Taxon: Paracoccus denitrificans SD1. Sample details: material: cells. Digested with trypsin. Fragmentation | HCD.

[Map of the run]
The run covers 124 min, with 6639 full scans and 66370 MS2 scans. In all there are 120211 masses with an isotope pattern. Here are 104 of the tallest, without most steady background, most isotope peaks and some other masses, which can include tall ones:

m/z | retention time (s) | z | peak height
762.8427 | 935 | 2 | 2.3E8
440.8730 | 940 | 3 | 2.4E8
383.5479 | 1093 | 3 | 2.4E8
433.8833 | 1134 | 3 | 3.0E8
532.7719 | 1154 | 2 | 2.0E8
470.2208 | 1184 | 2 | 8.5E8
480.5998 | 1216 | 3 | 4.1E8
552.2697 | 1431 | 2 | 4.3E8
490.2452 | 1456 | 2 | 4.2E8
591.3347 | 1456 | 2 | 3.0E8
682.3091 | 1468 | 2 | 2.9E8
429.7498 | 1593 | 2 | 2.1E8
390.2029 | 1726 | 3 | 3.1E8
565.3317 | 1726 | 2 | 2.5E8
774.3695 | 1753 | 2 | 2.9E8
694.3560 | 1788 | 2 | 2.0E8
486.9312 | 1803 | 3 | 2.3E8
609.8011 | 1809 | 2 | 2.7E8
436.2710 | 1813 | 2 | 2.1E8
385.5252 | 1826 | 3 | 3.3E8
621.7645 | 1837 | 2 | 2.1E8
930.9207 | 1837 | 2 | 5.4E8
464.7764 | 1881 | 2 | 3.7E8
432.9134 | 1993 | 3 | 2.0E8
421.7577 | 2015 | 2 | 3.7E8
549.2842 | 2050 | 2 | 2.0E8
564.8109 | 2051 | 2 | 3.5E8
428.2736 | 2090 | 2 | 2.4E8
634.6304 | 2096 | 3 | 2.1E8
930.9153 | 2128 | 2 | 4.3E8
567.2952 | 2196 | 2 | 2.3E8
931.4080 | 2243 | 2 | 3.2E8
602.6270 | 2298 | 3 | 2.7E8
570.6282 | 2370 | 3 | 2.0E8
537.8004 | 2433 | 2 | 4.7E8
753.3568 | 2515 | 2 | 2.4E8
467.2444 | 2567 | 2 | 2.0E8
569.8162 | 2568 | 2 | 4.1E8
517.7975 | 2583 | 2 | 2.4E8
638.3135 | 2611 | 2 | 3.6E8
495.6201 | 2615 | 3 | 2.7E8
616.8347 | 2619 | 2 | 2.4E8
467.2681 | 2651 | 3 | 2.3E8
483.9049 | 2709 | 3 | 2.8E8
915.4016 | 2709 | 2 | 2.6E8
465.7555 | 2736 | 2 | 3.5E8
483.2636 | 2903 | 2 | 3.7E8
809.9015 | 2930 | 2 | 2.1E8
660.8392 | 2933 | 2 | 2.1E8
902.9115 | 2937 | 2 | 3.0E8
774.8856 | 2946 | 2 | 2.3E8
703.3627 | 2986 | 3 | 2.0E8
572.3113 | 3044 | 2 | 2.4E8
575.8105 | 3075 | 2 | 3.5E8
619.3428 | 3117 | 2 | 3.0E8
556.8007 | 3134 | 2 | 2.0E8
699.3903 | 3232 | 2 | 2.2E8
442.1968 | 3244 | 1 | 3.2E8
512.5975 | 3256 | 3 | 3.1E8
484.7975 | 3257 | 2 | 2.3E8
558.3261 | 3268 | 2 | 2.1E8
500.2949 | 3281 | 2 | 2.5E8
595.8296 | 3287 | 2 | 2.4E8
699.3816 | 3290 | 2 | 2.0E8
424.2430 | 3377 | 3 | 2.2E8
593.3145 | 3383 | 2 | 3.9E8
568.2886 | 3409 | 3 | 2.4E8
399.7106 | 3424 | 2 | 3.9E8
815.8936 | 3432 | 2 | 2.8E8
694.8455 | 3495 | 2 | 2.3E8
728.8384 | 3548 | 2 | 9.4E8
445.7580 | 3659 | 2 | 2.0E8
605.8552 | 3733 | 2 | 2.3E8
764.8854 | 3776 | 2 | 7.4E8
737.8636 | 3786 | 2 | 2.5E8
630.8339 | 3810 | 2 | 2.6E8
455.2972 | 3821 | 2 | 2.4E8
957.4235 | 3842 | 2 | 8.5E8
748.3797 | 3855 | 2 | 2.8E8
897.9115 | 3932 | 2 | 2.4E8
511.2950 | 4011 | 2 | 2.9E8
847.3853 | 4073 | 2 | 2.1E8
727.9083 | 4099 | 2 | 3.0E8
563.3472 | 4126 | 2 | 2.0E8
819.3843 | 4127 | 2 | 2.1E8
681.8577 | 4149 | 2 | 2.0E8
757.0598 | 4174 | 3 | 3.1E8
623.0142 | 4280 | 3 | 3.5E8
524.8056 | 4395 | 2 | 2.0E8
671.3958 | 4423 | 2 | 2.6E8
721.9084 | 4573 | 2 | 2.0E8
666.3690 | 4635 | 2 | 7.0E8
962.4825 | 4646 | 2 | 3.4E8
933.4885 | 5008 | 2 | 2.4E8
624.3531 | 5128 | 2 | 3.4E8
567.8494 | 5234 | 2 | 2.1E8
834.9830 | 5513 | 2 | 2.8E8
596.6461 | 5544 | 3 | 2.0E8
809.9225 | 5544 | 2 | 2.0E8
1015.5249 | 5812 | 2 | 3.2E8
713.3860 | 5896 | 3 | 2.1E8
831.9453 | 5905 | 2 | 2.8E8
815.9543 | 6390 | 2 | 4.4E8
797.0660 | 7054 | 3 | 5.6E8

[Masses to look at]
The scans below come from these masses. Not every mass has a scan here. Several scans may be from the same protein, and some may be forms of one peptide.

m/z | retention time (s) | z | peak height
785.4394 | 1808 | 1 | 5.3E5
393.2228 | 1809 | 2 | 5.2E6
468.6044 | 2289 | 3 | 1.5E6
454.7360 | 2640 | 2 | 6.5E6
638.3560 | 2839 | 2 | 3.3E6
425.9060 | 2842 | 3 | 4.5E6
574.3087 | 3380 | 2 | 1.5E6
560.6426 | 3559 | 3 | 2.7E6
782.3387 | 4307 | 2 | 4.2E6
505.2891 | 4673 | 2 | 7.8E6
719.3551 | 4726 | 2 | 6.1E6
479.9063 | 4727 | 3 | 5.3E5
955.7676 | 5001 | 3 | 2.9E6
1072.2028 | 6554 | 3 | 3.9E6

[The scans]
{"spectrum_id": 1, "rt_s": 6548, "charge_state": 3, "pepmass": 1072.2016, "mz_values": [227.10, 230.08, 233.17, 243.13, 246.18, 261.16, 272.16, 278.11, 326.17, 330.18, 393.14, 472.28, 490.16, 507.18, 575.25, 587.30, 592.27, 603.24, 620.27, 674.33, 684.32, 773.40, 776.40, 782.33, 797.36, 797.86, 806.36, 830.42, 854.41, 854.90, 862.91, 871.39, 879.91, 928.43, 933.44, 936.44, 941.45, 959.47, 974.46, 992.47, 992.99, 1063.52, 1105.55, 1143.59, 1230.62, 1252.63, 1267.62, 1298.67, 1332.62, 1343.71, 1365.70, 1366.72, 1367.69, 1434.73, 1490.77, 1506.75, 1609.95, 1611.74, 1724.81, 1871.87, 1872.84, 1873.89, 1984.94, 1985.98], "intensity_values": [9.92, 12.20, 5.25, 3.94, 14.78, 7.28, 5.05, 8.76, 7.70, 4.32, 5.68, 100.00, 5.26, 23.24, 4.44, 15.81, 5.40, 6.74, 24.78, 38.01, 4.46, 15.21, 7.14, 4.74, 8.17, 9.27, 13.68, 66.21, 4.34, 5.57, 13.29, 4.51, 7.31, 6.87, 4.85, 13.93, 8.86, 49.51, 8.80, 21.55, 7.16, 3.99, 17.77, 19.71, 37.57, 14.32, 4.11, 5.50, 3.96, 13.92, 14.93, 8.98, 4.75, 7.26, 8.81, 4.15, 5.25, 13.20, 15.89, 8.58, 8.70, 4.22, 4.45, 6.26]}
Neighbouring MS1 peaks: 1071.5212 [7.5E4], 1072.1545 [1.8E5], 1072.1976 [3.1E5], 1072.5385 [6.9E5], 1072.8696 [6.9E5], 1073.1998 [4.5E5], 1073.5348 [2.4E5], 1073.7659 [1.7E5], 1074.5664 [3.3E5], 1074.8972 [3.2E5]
Assigned peaks:
mz,ion
227.10,internal-PE
230.08,b2
233.17,internal-LF-CO
243.13,internal-EL
246.18,y2
261.16,internal-LF
272.16,internal-LSA
278.11,internal-NY
326.17,internal-PEV
393.14,b3
472.28,y4
490.16,b4-NH3
507.18,b4
587.30,y5
592.27,a5
603.24,b5-NH3
620.27,b5
674.33,y6
773.40,y7
797.36,b14-H2O^2
797.86,b14-NH3^2
806.36,b14^2
830.42,y8
862.91,b15^2
936.44,b16^2
941.45,y9-H2O
959.47,y9
992.99,b17^2
1063.52,b9-NH3
1143.59,y11
1230.62,y12
1343.71,y13
1490.77,y14
1611.74,b14
1724.81,b15
1871.87,b16
Top hit: DNYNIPLIHADESELFLSALEGVSDPEVK (confidence 99%)

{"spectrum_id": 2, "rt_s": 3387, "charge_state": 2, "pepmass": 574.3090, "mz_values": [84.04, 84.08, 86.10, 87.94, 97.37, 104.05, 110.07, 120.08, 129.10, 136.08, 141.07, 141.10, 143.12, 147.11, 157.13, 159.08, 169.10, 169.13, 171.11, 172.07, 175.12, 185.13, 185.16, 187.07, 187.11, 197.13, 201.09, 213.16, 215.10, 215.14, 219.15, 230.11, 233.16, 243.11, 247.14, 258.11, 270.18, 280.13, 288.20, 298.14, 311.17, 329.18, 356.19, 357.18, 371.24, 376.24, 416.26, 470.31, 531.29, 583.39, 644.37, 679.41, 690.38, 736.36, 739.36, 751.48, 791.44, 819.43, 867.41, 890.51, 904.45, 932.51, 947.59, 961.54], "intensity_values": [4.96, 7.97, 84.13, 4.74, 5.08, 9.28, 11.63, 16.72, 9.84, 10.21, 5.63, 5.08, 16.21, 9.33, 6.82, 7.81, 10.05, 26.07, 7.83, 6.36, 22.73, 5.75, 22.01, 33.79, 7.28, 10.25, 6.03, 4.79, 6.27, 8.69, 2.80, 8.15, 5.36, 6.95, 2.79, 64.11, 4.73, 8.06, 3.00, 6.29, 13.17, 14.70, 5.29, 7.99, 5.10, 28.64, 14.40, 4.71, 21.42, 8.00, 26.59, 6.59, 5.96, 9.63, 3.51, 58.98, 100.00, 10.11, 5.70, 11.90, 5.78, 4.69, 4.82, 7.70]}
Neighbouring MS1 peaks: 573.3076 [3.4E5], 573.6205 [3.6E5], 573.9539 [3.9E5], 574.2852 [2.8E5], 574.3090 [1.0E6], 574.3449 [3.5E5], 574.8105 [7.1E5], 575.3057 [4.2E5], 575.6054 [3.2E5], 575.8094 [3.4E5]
Assigned peaks:
mz,ion
84.04,immonium Q-NH3
86.10,immonium L/I
120.08,immonium F
143.12,internal-AV-CO
159.08,a2
171.11,internal-AV
175.12,y1
187.07,b2
219.15,internal-VF-CO
230.11,a3
247.14,internal-VF
258.11,b3
288.20,y2
329.18,a4
357.18,b4
416.26,y3
531.29,y4
644.37,y5
791.44,y6
890.51,y7
961.54,y8
Top hit: ADAVFIDQIR (confidence 99%)

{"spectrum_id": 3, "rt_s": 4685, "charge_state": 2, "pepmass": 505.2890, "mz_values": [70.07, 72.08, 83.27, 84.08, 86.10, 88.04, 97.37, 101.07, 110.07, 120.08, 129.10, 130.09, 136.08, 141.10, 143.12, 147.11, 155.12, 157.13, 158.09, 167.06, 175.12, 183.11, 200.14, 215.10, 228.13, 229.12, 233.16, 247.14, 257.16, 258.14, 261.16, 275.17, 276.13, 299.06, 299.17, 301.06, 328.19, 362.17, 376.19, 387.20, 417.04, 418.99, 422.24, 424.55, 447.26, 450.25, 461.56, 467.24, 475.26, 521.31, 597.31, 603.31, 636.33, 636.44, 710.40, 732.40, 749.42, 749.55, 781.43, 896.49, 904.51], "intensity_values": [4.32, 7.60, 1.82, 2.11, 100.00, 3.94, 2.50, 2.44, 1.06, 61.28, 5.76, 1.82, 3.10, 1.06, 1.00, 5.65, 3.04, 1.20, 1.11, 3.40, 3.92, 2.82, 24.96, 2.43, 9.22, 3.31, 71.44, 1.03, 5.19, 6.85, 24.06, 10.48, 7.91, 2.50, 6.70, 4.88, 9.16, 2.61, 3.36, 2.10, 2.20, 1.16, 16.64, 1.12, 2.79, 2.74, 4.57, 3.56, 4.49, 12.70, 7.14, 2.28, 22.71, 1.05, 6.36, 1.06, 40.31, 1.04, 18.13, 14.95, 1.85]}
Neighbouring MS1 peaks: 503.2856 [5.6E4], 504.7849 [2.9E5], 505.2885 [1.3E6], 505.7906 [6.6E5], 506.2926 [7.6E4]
Assigned peaks:
mz,ion
72.08,immonium V
84.08,immonium K-NH3
86.10,immonium L/I
88.04,immonium D
101.07,immonium Q
120.08,immonium F
129.10,y1-H2O
130.09,y1-NH3
147.11,y1
215.10,internal-DV
229.12,internal-ID
233.16,a2
247.14,internal-VF
257.16,y2-H2O
258.14,y2-NH3
261.16,b2
275.17,y2
276.13,internal-FQ
328.19,internal-IDV
362.17,internal-DVF
376.19,internal-FID
422.24,y3
475.26,internal-FIDV
521.31,y4
636.33,y5
732.40,y6-NH3
749.42,y6
896.49,y7
Top hit: LFIDVFQK (confidence 99%)

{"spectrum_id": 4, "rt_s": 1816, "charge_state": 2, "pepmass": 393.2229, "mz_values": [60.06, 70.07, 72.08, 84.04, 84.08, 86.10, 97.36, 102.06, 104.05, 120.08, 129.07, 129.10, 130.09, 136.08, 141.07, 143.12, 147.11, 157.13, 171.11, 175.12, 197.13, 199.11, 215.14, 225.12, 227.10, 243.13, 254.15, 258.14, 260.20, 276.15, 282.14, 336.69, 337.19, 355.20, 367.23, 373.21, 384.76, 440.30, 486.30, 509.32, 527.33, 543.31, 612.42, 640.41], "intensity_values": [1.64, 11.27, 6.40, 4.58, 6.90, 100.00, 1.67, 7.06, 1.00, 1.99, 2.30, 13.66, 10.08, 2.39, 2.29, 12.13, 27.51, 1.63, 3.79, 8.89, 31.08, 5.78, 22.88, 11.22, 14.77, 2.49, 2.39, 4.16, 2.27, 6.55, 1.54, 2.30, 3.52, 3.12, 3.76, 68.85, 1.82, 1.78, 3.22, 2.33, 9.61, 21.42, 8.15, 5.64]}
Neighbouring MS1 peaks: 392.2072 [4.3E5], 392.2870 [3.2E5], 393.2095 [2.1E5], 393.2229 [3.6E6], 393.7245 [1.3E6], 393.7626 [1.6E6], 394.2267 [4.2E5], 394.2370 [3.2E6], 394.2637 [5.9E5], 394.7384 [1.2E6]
Assigned peaks:
mz,ion
70.07,immonium P
84.04,immonium E-H2O
84.08,immonium K-NH3
86.10,immonium L/I
102.06,a1
129.10,y1-H2O
130.09,y1-NH3
143.12,internal-LG-CO
147.11,y1
171.11,internal-LG
199.11,internal-PE-CO
215.14,a2
225.12,b2-H2O
227.10,internal-PE
243.13,b2
258.14,y2-H2O
276.15,y2
282.14,b3-H2O
355.20,y3-H2O
373.21,y3
486.30,y4
543.31,y5
Top hit: ELGLPEK (confidence 99%)

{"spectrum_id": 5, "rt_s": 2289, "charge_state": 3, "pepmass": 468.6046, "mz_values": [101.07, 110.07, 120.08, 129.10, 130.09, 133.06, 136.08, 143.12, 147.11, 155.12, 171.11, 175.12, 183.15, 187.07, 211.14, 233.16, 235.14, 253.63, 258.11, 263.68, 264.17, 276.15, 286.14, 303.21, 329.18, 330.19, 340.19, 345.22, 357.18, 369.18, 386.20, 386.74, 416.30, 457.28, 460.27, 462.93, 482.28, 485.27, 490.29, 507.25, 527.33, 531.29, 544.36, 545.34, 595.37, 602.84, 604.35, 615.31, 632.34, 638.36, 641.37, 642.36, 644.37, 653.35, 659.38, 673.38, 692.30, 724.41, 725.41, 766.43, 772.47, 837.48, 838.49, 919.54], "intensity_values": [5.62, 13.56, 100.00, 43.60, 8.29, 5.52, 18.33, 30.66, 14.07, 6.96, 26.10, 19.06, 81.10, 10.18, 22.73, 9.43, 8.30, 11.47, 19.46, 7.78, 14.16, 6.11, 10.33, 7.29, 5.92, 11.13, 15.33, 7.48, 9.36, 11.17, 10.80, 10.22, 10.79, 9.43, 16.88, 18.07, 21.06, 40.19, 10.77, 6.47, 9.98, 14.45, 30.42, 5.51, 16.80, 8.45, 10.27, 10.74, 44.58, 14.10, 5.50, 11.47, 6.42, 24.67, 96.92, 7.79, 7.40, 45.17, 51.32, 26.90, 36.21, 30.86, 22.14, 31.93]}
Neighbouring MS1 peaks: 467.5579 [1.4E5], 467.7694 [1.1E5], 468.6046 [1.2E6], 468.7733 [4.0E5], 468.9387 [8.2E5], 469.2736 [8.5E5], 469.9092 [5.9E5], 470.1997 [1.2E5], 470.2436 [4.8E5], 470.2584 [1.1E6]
Assigned peaks:
mz,ion
101.07,immonium Q
120.08,immonium F
129.10,y1-H2O
130.09,y1-NH3
143.12,internal-AV-CO
147.11,y1
171.11,internal-AV
187.07,internal-AD
258.11,internal-ADA
264.17,y4-NH3^2
286.14,internal-DAV
303.21,y2
330.19,y5^2
357.18,internal-IDQ
369.18,b4-NH3
386.20,b4
386.74,y6^2
457.28,a5
460.27,y7^2
462.93,precursor-NH3^3
485.27,b5
527.33,y4-NH3
544.36,y4
602.84,y10^2
604.35,a6
615.31,b6-NH3
632.34,b6
638.36,y11^2
641.37,y5-H2O
642.36,y5-NH3
659.38,y5
772.47,y6
919.54,y7
Top hit: KADAVFIDQIRK (confidence 99%)

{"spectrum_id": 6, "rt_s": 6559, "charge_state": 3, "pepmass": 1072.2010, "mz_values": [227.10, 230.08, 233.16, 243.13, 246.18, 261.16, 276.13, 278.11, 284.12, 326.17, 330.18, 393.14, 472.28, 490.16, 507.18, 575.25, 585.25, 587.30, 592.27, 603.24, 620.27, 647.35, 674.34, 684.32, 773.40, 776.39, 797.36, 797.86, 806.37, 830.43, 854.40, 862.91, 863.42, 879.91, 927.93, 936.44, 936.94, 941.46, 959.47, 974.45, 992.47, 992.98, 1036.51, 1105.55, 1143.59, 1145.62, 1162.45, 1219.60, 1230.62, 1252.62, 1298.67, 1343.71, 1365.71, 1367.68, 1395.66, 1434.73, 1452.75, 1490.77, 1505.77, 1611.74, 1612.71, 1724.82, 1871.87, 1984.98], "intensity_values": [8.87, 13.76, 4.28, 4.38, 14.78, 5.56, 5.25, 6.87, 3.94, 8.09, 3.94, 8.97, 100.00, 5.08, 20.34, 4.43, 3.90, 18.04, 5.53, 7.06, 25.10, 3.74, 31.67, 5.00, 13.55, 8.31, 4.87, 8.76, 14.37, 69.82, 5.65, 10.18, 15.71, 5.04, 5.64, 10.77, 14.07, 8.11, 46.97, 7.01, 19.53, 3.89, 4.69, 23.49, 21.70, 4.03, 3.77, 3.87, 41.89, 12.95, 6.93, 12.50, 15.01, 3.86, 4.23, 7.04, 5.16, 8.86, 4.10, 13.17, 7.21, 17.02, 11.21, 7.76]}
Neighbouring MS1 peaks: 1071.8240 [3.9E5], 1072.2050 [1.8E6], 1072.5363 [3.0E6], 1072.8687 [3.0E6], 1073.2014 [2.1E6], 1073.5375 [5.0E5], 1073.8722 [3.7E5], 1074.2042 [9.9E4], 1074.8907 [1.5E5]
The same precursor as scan 1 and at about the same time. Shared peaks include that scan's y6, y7, y8, y9, y11, y12, y13 and y14.
Assigned peaks:
mz,ion
227.10,internal-PE
230.08,b2
233.16,internal-LF-CO
243.13,internal-EL
246.18,y2
261.16,internal-LF
278.11,internal-NY
326.17,internal-PEV
393.14,b3
472.28,y4
490.16,b4-NH3
507.18,b4
587.30,y5
592.27,a5
603.24,b5-NH3
620.27,b5
647.35,internal-PLIHAD
674.34,y6
773.40,y7
797.36,b14-H2O^2
797.86,b14-H2O^2 isotope
806.37,b14^2
830.43,y8
854.40,b15-NH3^2
862.91,b15^2
863.42,b15^2 isotope
927.93,b16-NH3^2
936.44,b16^2
936.94,b16^2 isotope
941.46,y9-H2O
959.47,y9
992.98,b17^2
1036.51,b18^2
1143.59,y11
1230.62,y12
1343.71,y13
1395.66,b12
1490.77,y14
1611.74,b14
1724.82,b15
1871.87,b16
1984.98,b17
Top hit: DNYNIPLIHADESELFLSALEGVSDPEVK (confidence 99%)

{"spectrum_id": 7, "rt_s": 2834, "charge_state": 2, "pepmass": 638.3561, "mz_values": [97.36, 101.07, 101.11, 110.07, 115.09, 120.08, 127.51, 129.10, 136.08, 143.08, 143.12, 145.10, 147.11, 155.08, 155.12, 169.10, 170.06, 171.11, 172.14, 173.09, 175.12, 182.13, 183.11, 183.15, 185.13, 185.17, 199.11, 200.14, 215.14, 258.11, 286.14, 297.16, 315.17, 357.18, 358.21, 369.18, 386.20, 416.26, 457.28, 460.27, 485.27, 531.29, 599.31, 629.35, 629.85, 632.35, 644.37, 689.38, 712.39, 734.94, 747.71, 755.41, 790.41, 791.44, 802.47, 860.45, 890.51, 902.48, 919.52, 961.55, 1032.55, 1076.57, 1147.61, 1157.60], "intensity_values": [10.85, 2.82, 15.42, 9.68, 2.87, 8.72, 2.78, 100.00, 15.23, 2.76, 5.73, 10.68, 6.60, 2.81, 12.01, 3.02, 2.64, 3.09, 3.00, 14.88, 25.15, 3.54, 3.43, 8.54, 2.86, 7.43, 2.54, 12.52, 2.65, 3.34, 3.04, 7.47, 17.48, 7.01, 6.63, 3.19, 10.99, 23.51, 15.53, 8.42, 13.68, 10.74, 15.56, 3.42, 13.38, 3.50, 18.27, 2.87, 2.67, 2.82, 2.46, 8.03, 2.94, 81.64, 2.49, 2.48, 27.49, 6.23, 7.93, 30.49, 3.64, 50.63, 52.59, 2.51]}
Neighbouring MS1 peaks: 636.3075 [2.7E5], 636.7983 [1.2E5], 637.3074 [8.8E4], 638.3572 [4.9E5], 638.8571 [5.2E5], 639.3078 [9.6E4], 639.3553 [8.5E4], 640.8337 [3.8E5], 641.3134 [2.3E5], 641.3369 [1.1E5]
Compared with scan 2, this peptide measures about 128.09 Da heavier. Recurring here: that scan's y1, y3, y4, y5, y6, y7 and y8. Shifted by that mass: that scan's b2 to 315.17 (b3 here), b3 to 386.20 (b4 here), b4 to 485.27 (b5 here).
Assigned peaks:
mz,ion
101.07,immonium Q
101.11,a1
120.08,immonium F
143.12,internal-AV-CO
171.11,internal-AV
172.14,a2
175.12,y1
182.13,b2-H2O
183.11,b2-NH3
200.14,b2
258.11,internal-ADA
286.14,internal-DAV
297.16,b3-H2O
315.17,b3
357.18,internal-IDQ
358.21,a4
369.18,b4-NH3
386.20,b4
416.26,y3
457.28,a5
485.27,b5
531.29,y4
629.35,precursor-H2O^2
629.85,precursor-NH3^2
632.35,b6
644.37,y5
791.44,y6
860.45,b8
890.51,y7
961.55,y8
1076.57,y9
1147.61,y10
Top hit: KADAVFIDQIR (confidence 99%)

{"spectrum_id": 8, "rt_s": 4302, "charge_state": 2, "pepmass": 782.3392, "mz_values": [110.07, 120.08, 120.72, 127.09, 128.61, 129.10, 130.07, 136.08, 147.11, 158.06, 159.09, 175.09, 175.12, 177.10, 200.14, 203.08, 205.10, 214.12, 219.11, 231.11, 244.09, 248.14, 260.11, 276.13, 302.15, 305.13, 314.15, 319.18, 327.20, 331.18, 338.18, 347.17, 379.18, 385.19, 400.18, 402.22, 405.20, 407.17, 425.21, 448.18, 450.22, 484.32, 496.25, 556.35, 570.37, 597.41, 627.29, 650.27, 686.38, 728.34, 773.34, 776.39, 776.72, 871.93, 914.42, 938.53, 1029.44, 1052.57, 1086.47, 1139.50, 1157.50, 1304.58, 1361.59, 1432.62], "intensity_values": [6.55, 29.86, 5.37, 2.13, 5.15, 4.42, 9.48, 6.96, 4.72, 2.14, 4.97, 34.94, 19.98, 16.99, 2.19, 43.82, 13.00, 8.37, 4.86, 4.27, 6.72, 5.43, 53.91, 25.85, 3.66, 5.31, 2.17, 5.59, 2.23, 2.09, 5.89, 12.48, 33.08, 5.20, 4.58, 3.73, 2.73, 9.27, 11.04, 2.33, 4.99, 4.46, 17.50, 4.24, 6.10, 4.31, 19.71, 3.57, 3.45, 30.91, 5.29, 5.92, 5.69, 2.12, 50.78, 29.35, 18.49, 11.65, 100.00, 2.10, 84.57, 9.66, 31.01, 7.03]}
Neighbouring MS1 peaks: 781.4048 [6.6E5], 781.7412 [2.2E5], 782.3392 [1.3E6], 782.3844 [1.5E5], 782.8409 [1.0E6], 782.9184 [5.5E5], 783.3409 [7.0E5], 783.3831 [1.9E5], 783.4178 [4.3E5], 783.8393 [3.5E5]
Assigned peaks:
mz,ion
120.08,immonium F
136.08,immonium Y
159.09,immonium W
175.09,a2
175.12,y1
177.10,internal-GF-CO
203.08,b2
205.10,internal-GF
219.11,internal-FA
244.09,internal-AGD
260.11,b3
276.13,internal-AGF
338.18,y2
347.17,internal-AGFA
379.18,a4
407.17,b4
425.21,y3
496.25,y4
627.29,y5
728.34,y6
773.34,precursor-H2O^2
914.42,y7
1029.44,y8
1086.47,y9
1139.50,y10-H2O
1157.50,y10
1304.58,y11
1361.59,y12
1432.62,y13
Top hit: MAGFAGDWTMASYR (confidence 99%)
Probably co-isolated: LGNDLNPEDLPVIR/2 at m/z 782.92, with b4 400.18, y4 484.32, y5 597.41, y8 938.53, y9 1052.57

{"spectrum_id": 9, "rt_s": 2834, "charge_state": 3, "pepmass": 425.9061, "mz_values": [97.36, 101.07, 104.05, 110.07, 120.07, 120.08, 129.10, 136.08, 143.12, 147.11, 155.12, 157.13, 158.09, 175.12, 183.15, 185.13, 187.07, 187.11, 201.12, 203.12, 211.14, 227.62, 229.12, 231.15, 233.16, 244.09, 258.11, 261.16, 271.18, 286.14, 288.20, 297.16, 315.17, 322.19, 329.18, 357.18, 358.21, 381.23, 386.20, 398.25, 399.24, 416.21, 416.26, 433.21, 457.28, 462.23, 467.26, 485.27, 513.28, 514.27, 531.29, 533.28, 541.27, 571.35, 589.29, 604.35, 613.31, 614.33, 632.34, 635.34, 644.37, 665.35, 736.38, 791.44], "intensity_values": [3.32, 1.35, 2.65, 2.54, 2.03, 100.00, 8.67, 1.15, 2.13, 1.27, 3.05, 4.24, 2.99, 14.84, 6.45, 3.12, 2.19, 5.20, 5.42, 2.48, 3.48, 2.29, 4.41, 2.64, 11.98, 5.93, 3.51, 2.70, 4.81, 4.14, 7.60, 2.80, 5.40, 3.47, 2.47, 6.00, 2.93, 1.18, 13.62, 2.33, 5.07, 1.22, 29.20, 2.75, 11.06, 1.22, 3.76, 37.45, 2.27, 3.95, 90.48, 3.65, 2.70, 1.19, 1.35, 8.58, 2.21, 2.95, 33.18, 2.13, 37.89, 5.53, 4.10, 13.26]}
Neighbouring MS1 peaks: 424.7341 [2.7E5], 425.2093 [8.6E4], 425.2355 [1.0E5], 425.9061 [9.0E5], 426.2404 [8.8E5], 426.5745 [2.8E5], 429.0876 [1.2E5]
Same neutral mass as scan 7, in a different charge state and at about the same time. Shared peaks include that scan's b4, b5, b6, y1, y3, y4, y5 and y6.
Assigned peaks:
mz,ion
101.07,immonium Q
120.08,immonium F
158.09,y1-NH3
175.12,y1
187.07,internal-AD
201.12,internal-ID-CO
229.12,internal-ID
233.16,internal-FI-CO
244.09,internal-DQ
258.11,internal-ADA
261.16,internal-FI
271.18,y2-NH3
286.14,internal-DAV
288.20,y2
297.16,b3-H2O
315.17,b3
357.18,internal-IDQ
358.21,a4
386.20,b4
398.25,y3-H2O
399.24,y3-NH3
416.26,y3
433.21,internal-DAVF
457.28,a5
467.26,b5-H2O
485.27,b5
513.28,y4-H2O
514.27,y4-NH3
531.29,y4
604.35,a6
614.33,b6-H2O
632.34,b6
644.37,y5
791.44,y6
Top hit: KADAVFIDQIR (confidence 99%)

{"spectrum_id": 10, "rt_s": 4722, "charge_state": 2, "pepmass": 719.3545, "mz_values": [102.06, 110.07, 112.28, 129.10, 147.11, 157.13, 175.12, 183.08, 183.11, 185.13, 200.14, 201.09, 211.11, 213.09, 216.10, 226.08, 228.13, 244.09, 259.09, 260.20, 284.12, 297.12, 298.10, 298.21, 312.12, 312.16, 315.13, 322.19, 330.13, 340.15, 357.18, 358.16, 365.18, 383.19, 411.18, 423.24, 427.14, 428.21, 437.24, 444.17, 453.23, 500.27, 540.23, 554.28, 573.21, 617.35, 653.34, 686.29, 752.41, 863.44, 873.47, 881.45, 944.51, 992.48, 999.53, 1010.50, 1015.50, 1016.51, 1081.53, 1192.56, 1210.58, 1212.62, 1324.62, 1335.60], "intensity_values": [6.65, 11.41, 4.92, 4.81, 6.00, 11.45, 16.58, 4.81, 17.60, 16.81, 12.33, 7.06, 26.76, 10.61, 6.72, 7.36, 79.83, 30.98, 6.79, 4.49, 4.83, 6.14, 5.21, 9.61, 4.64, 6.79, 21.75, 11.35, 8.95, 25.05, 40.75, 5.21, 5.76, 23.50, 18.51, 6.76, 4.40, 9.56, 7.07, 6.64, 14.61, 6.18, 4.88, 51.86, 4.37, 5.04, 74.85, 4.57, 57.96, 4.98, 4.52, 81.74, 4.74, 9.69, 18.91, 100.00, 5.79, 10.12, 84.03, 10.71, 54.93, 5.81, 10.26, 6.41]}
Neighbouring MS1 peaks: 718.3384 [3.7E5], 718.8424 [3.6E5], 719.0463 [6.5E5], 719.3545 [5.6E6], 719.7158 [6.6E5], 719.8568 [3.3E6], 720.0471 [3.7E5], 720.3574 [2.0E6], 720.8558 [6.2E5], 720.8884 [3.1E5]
Assigned peaks:
mz,ion
102.06,immonium E
175.12,y1
183.08,internal-EA-H2O
200.14,a2
201.09,internal-EA
211.11,b2-NH3
216.10,internal-NE-CO
226.08,internal-NE-H2O
228.13,b2
244.09,internal-NE
259.09,internal-EE
297.12,internal-NEA-H2O
312.12,internal-EAE-H2O
315.13,internal-NEA
322.19,y2
330.13,internal-EAE
340.15,b3-NH3
357.18,b3
411.18,b4-NH3
428.21,b4
444.17,internal-NEAE
453.23,y3
540.23,b5-NH3
554.28,y4
653.34,y5
686.29,b6
752.41,y6
863.44,y7-H2O
881.45,y7
992.48,y8-H2O
1010.50,y8
1081.53,y9
1192.56,y10-H2O
1210.58,y10
1324.62,y11
Top hit: LNEAEEVVTMFR (confidence 99%)
Probably co-isolated: ALLVHAMHAPDPDAVLDEIK/3 at m/z 719.05, with y1 147.11, b2 185.13, y2 260.20, b3 298.21, y5 617.35, b8 873.47, b9 944.51, y9 999.53

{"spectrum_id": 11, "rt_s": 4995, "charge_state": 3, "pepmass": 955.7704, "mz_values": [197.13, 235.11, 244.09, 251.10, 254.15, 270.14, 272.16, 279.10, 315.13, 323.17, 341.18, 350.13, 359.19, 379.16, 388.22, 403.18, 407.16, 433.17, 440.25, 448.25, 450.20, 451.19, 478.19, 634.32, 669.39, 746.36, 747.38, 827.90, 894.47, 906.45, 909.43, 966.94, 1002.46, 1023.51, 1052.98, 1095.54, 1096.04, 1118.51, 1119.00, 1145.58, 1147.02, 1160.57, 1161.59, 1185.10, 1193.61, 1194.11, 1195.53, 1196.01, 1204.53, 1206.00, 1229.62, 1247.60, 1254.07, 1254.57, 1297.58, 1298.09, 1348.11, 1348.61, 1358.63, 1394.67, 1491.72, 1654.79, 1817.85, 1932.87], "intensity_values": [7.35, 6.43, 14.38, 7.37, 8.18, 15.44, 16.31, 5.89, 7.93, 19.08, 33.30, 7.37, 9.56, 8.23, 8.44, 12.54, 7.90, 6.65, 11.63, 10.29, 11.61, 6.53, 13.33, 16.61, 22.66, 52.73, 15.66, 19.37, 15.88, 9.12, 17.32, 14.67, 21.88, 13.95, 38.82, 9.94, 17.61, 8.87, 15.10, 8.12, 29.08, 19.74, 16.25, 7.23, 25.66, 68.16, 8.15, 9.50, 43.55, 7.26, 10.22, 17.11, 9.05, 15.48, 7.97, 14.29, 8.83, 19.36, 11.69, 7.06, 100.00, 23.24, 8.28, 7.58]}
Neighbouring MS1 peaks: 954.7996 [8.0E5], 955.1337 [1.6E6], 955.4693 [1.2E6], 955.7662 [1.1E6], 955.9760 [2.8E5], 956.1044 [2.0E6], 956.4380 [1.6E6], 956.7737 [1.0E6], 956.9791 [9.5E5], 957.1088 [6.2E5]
Assigned peaks:
mz,ion
235.11,internal-FS
251.10,internal-DY-CO
254.15,b3-H2O
272.16,b3
279.10,internal-DY
341.18,b4-H2O
350.13,internal-ADY
359.19,b4
403.18,internal-TSVD
440.25,b5-H2O
448.25,y4
634.32,y6
746.36,y13^2
827.90,y14^2
894.47,y8
909.43,y15^2
966.94,y16^2
1002.46,y17^2
1023.51,y9
1052.98,y18^2
1118.51,y19^2
1119.00,y19^2 isotope
1147.02,y20^2
1160.57,y10
1195.53,y21-H2O^2
1196.01,y21-NH3^2
1204.53,y21^2
1247.60,y11
1254.07,y22^2
1254.57,y22^2 isotope
1297.58,y23^2
1298.09,y23^2 isotope
1348.11,y24^2
1348.61,y24^2 isotope
1394.67,y12
1491.72,y13
1654.79,y14
1817.85,y15
1932.87,y16
Top hit: AVTSVDGMTADYYPFSHEFLGETATR (confidence 99%)

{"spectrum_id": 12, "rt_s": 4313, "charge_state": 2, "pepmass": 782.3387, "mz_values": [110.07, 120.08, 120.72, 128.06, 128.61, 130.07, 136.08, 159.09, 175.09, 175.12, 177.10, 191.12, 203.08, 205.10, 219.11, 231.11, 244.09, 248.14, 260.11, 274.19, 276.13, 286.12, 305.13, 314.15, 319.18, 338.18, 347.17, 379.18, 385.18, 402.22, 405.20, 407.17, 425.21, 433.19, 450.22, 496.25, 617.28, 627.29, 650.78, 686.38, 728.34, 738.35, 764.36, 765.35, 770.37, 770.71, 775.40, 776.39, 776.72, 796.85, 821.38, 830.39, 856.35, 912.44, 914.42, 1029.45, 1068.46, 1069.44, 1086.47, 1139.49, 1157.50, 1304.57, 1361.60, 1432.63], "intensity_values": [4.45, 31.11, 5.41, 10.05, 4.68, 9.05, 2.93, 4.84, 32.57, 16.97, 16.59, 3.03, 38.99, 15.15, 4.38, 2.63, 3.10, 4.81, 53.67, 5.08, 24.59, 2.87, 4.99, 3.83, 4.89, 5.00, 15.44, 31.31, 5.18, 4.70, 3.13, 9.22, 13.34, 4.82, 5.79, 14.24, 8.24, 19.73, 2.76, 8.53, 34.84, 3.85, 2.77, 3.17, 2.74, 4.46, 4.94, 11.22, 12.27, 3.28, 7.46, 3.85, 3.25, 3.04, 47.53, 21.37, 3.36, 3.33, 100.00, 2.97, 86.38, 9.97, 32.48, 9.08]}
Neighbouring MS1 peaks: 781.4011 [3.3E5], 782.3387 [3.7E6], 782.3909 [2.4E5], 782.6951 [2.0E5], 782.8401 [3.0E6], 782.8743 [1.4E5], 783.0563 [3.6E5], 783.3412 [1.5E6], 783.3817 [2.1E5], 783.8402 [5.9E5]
Same precursor as scan 8 and at about the same time. The peaks in common include scan 8's y6, y7, y8, y9, y10, y11, y12 and y13.
Assigned peaks:
mz,ion
120.08,immonium F
136.08,immonium Y
159.09,immonium W
175.09,a2
175.12,y1
177.10,internal-GF-CO
191.12,internal-FA-CO
203.08,b2
205.10,internal-GF
219.11,internal-FA
244.09,internal-AGD
260.11,b3
276.13,internal-AGF
338.18,y2
347.17,internal-AGFA
379.18,a4
407.17,b4
425.21,y3
496.25,y4
627.29,y5
728.34,y6
914.42,y7
1029.45,y8
1068.46,y9-H2O
1069.44,y9-NH3
1086.47,y9
1139.49,y10-H2O
1157.50,y10
1304.57,y11
1361.60,y12
1432.63,y13
Top hit: MAGFAGDWTMASYR (confidence 99%)

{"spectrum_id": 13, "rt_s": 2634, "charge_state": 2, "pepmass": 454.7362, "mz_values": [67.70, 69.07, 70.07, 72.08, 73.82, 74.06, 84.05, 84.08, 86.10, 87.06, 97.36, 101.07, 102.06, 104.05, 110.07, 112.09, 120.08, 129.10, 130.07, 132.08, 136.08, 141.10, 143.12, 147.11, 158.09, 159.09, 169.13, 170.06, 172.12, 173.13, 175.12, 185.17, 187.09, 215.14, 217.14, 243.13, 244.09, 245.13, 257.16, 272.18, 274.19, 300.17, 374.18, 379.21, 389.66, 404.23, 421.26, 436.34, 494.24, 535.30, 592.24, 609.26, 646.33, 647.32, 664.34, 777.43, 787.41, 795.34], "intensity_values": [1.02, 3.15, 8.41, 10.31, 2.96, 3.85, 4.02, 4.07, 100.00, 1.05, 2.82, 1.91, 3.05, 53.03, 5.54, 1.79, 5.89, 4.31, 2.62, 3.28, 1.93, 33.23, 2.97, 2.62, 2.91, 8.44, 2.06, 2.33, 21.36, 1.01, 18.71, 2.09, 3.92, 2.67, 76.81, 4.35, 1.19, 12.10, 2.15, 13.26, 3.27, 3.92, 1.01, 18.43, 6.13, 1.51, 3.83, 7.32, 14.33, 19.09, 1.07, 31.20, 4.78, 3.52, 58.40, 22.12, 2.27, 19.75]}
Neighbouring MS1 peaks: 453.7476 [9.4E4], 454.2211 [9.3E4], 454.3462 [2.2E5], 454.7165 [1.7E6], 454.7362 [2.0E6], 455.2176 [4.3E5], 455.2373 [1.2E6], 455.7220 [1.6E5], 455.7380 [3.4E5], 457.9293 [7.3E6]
Assigned peaks:
mz,ion
72.08,immonium V
84.05,immonium E-H2O
86.10,immonium L/I
87.06,immonium N
102.06,immonium E
104.05,immonium M
112.09,immonium R-NH3
120.08,immonium F
158.09,y1-NH3
175.12,y1
215.14,internal-LE-CO
217.14,a2
243.13,internal-LE
244.09,internal-EN
245.13,b2
257.16,y2-NH3
274.19,y2
374.18,b3
421.26,y3
535.30,y4
646.33,y5-H2O
647.32,y5-NH3
664.34,y5
777.43,y6
Top hit: MLENFVR (confidence 99%)

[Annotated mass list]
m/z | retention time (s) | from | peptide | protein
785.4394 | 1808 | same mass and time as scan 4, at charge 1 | ELGLPEK | guaA
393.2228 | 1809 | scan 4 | ELGLPEK | guaA
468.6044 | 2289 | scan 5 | KADAVFIDQIRK | guaA
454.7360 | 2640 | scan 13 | MLENFVR | guaA
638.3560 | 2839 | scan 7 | KADAVFIDQIR | guaA
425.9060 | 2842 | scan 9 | KADAVFIDQIR | guaA
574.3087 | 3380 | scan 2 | ADAVFIDQIR | guaA
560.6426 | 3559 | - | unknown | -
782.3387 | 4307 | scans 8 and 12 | MAGFAGDWTMASYR | guaA
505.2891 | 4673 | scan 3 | LFIDVFQK | guaA
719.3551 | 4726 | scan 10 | LNEAEEVVTMFR | guaA
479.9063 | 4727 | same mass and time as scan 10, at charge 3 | LNEAEEVVTMFR | guaA
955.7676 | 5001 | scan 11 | AVTSVDGMTADYYPFSHEFLGETATR | guaA
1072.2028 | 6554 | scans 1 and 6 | DNYNIPLIHADESELFLSALEGVSDPEVK | guaA

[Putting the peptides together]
- Scans 1, 2, 3, 4, 5, 6, 7, 8, 9, 10, 11, 12 and 13: 10 peptides of GMP synthase [glutamine-hydrolyzing] (guaA, A1B8B9). These scans cover residues 188-208, 261-301, 308-315, 384-390, 420-431 and 468-493 of its 519 residues.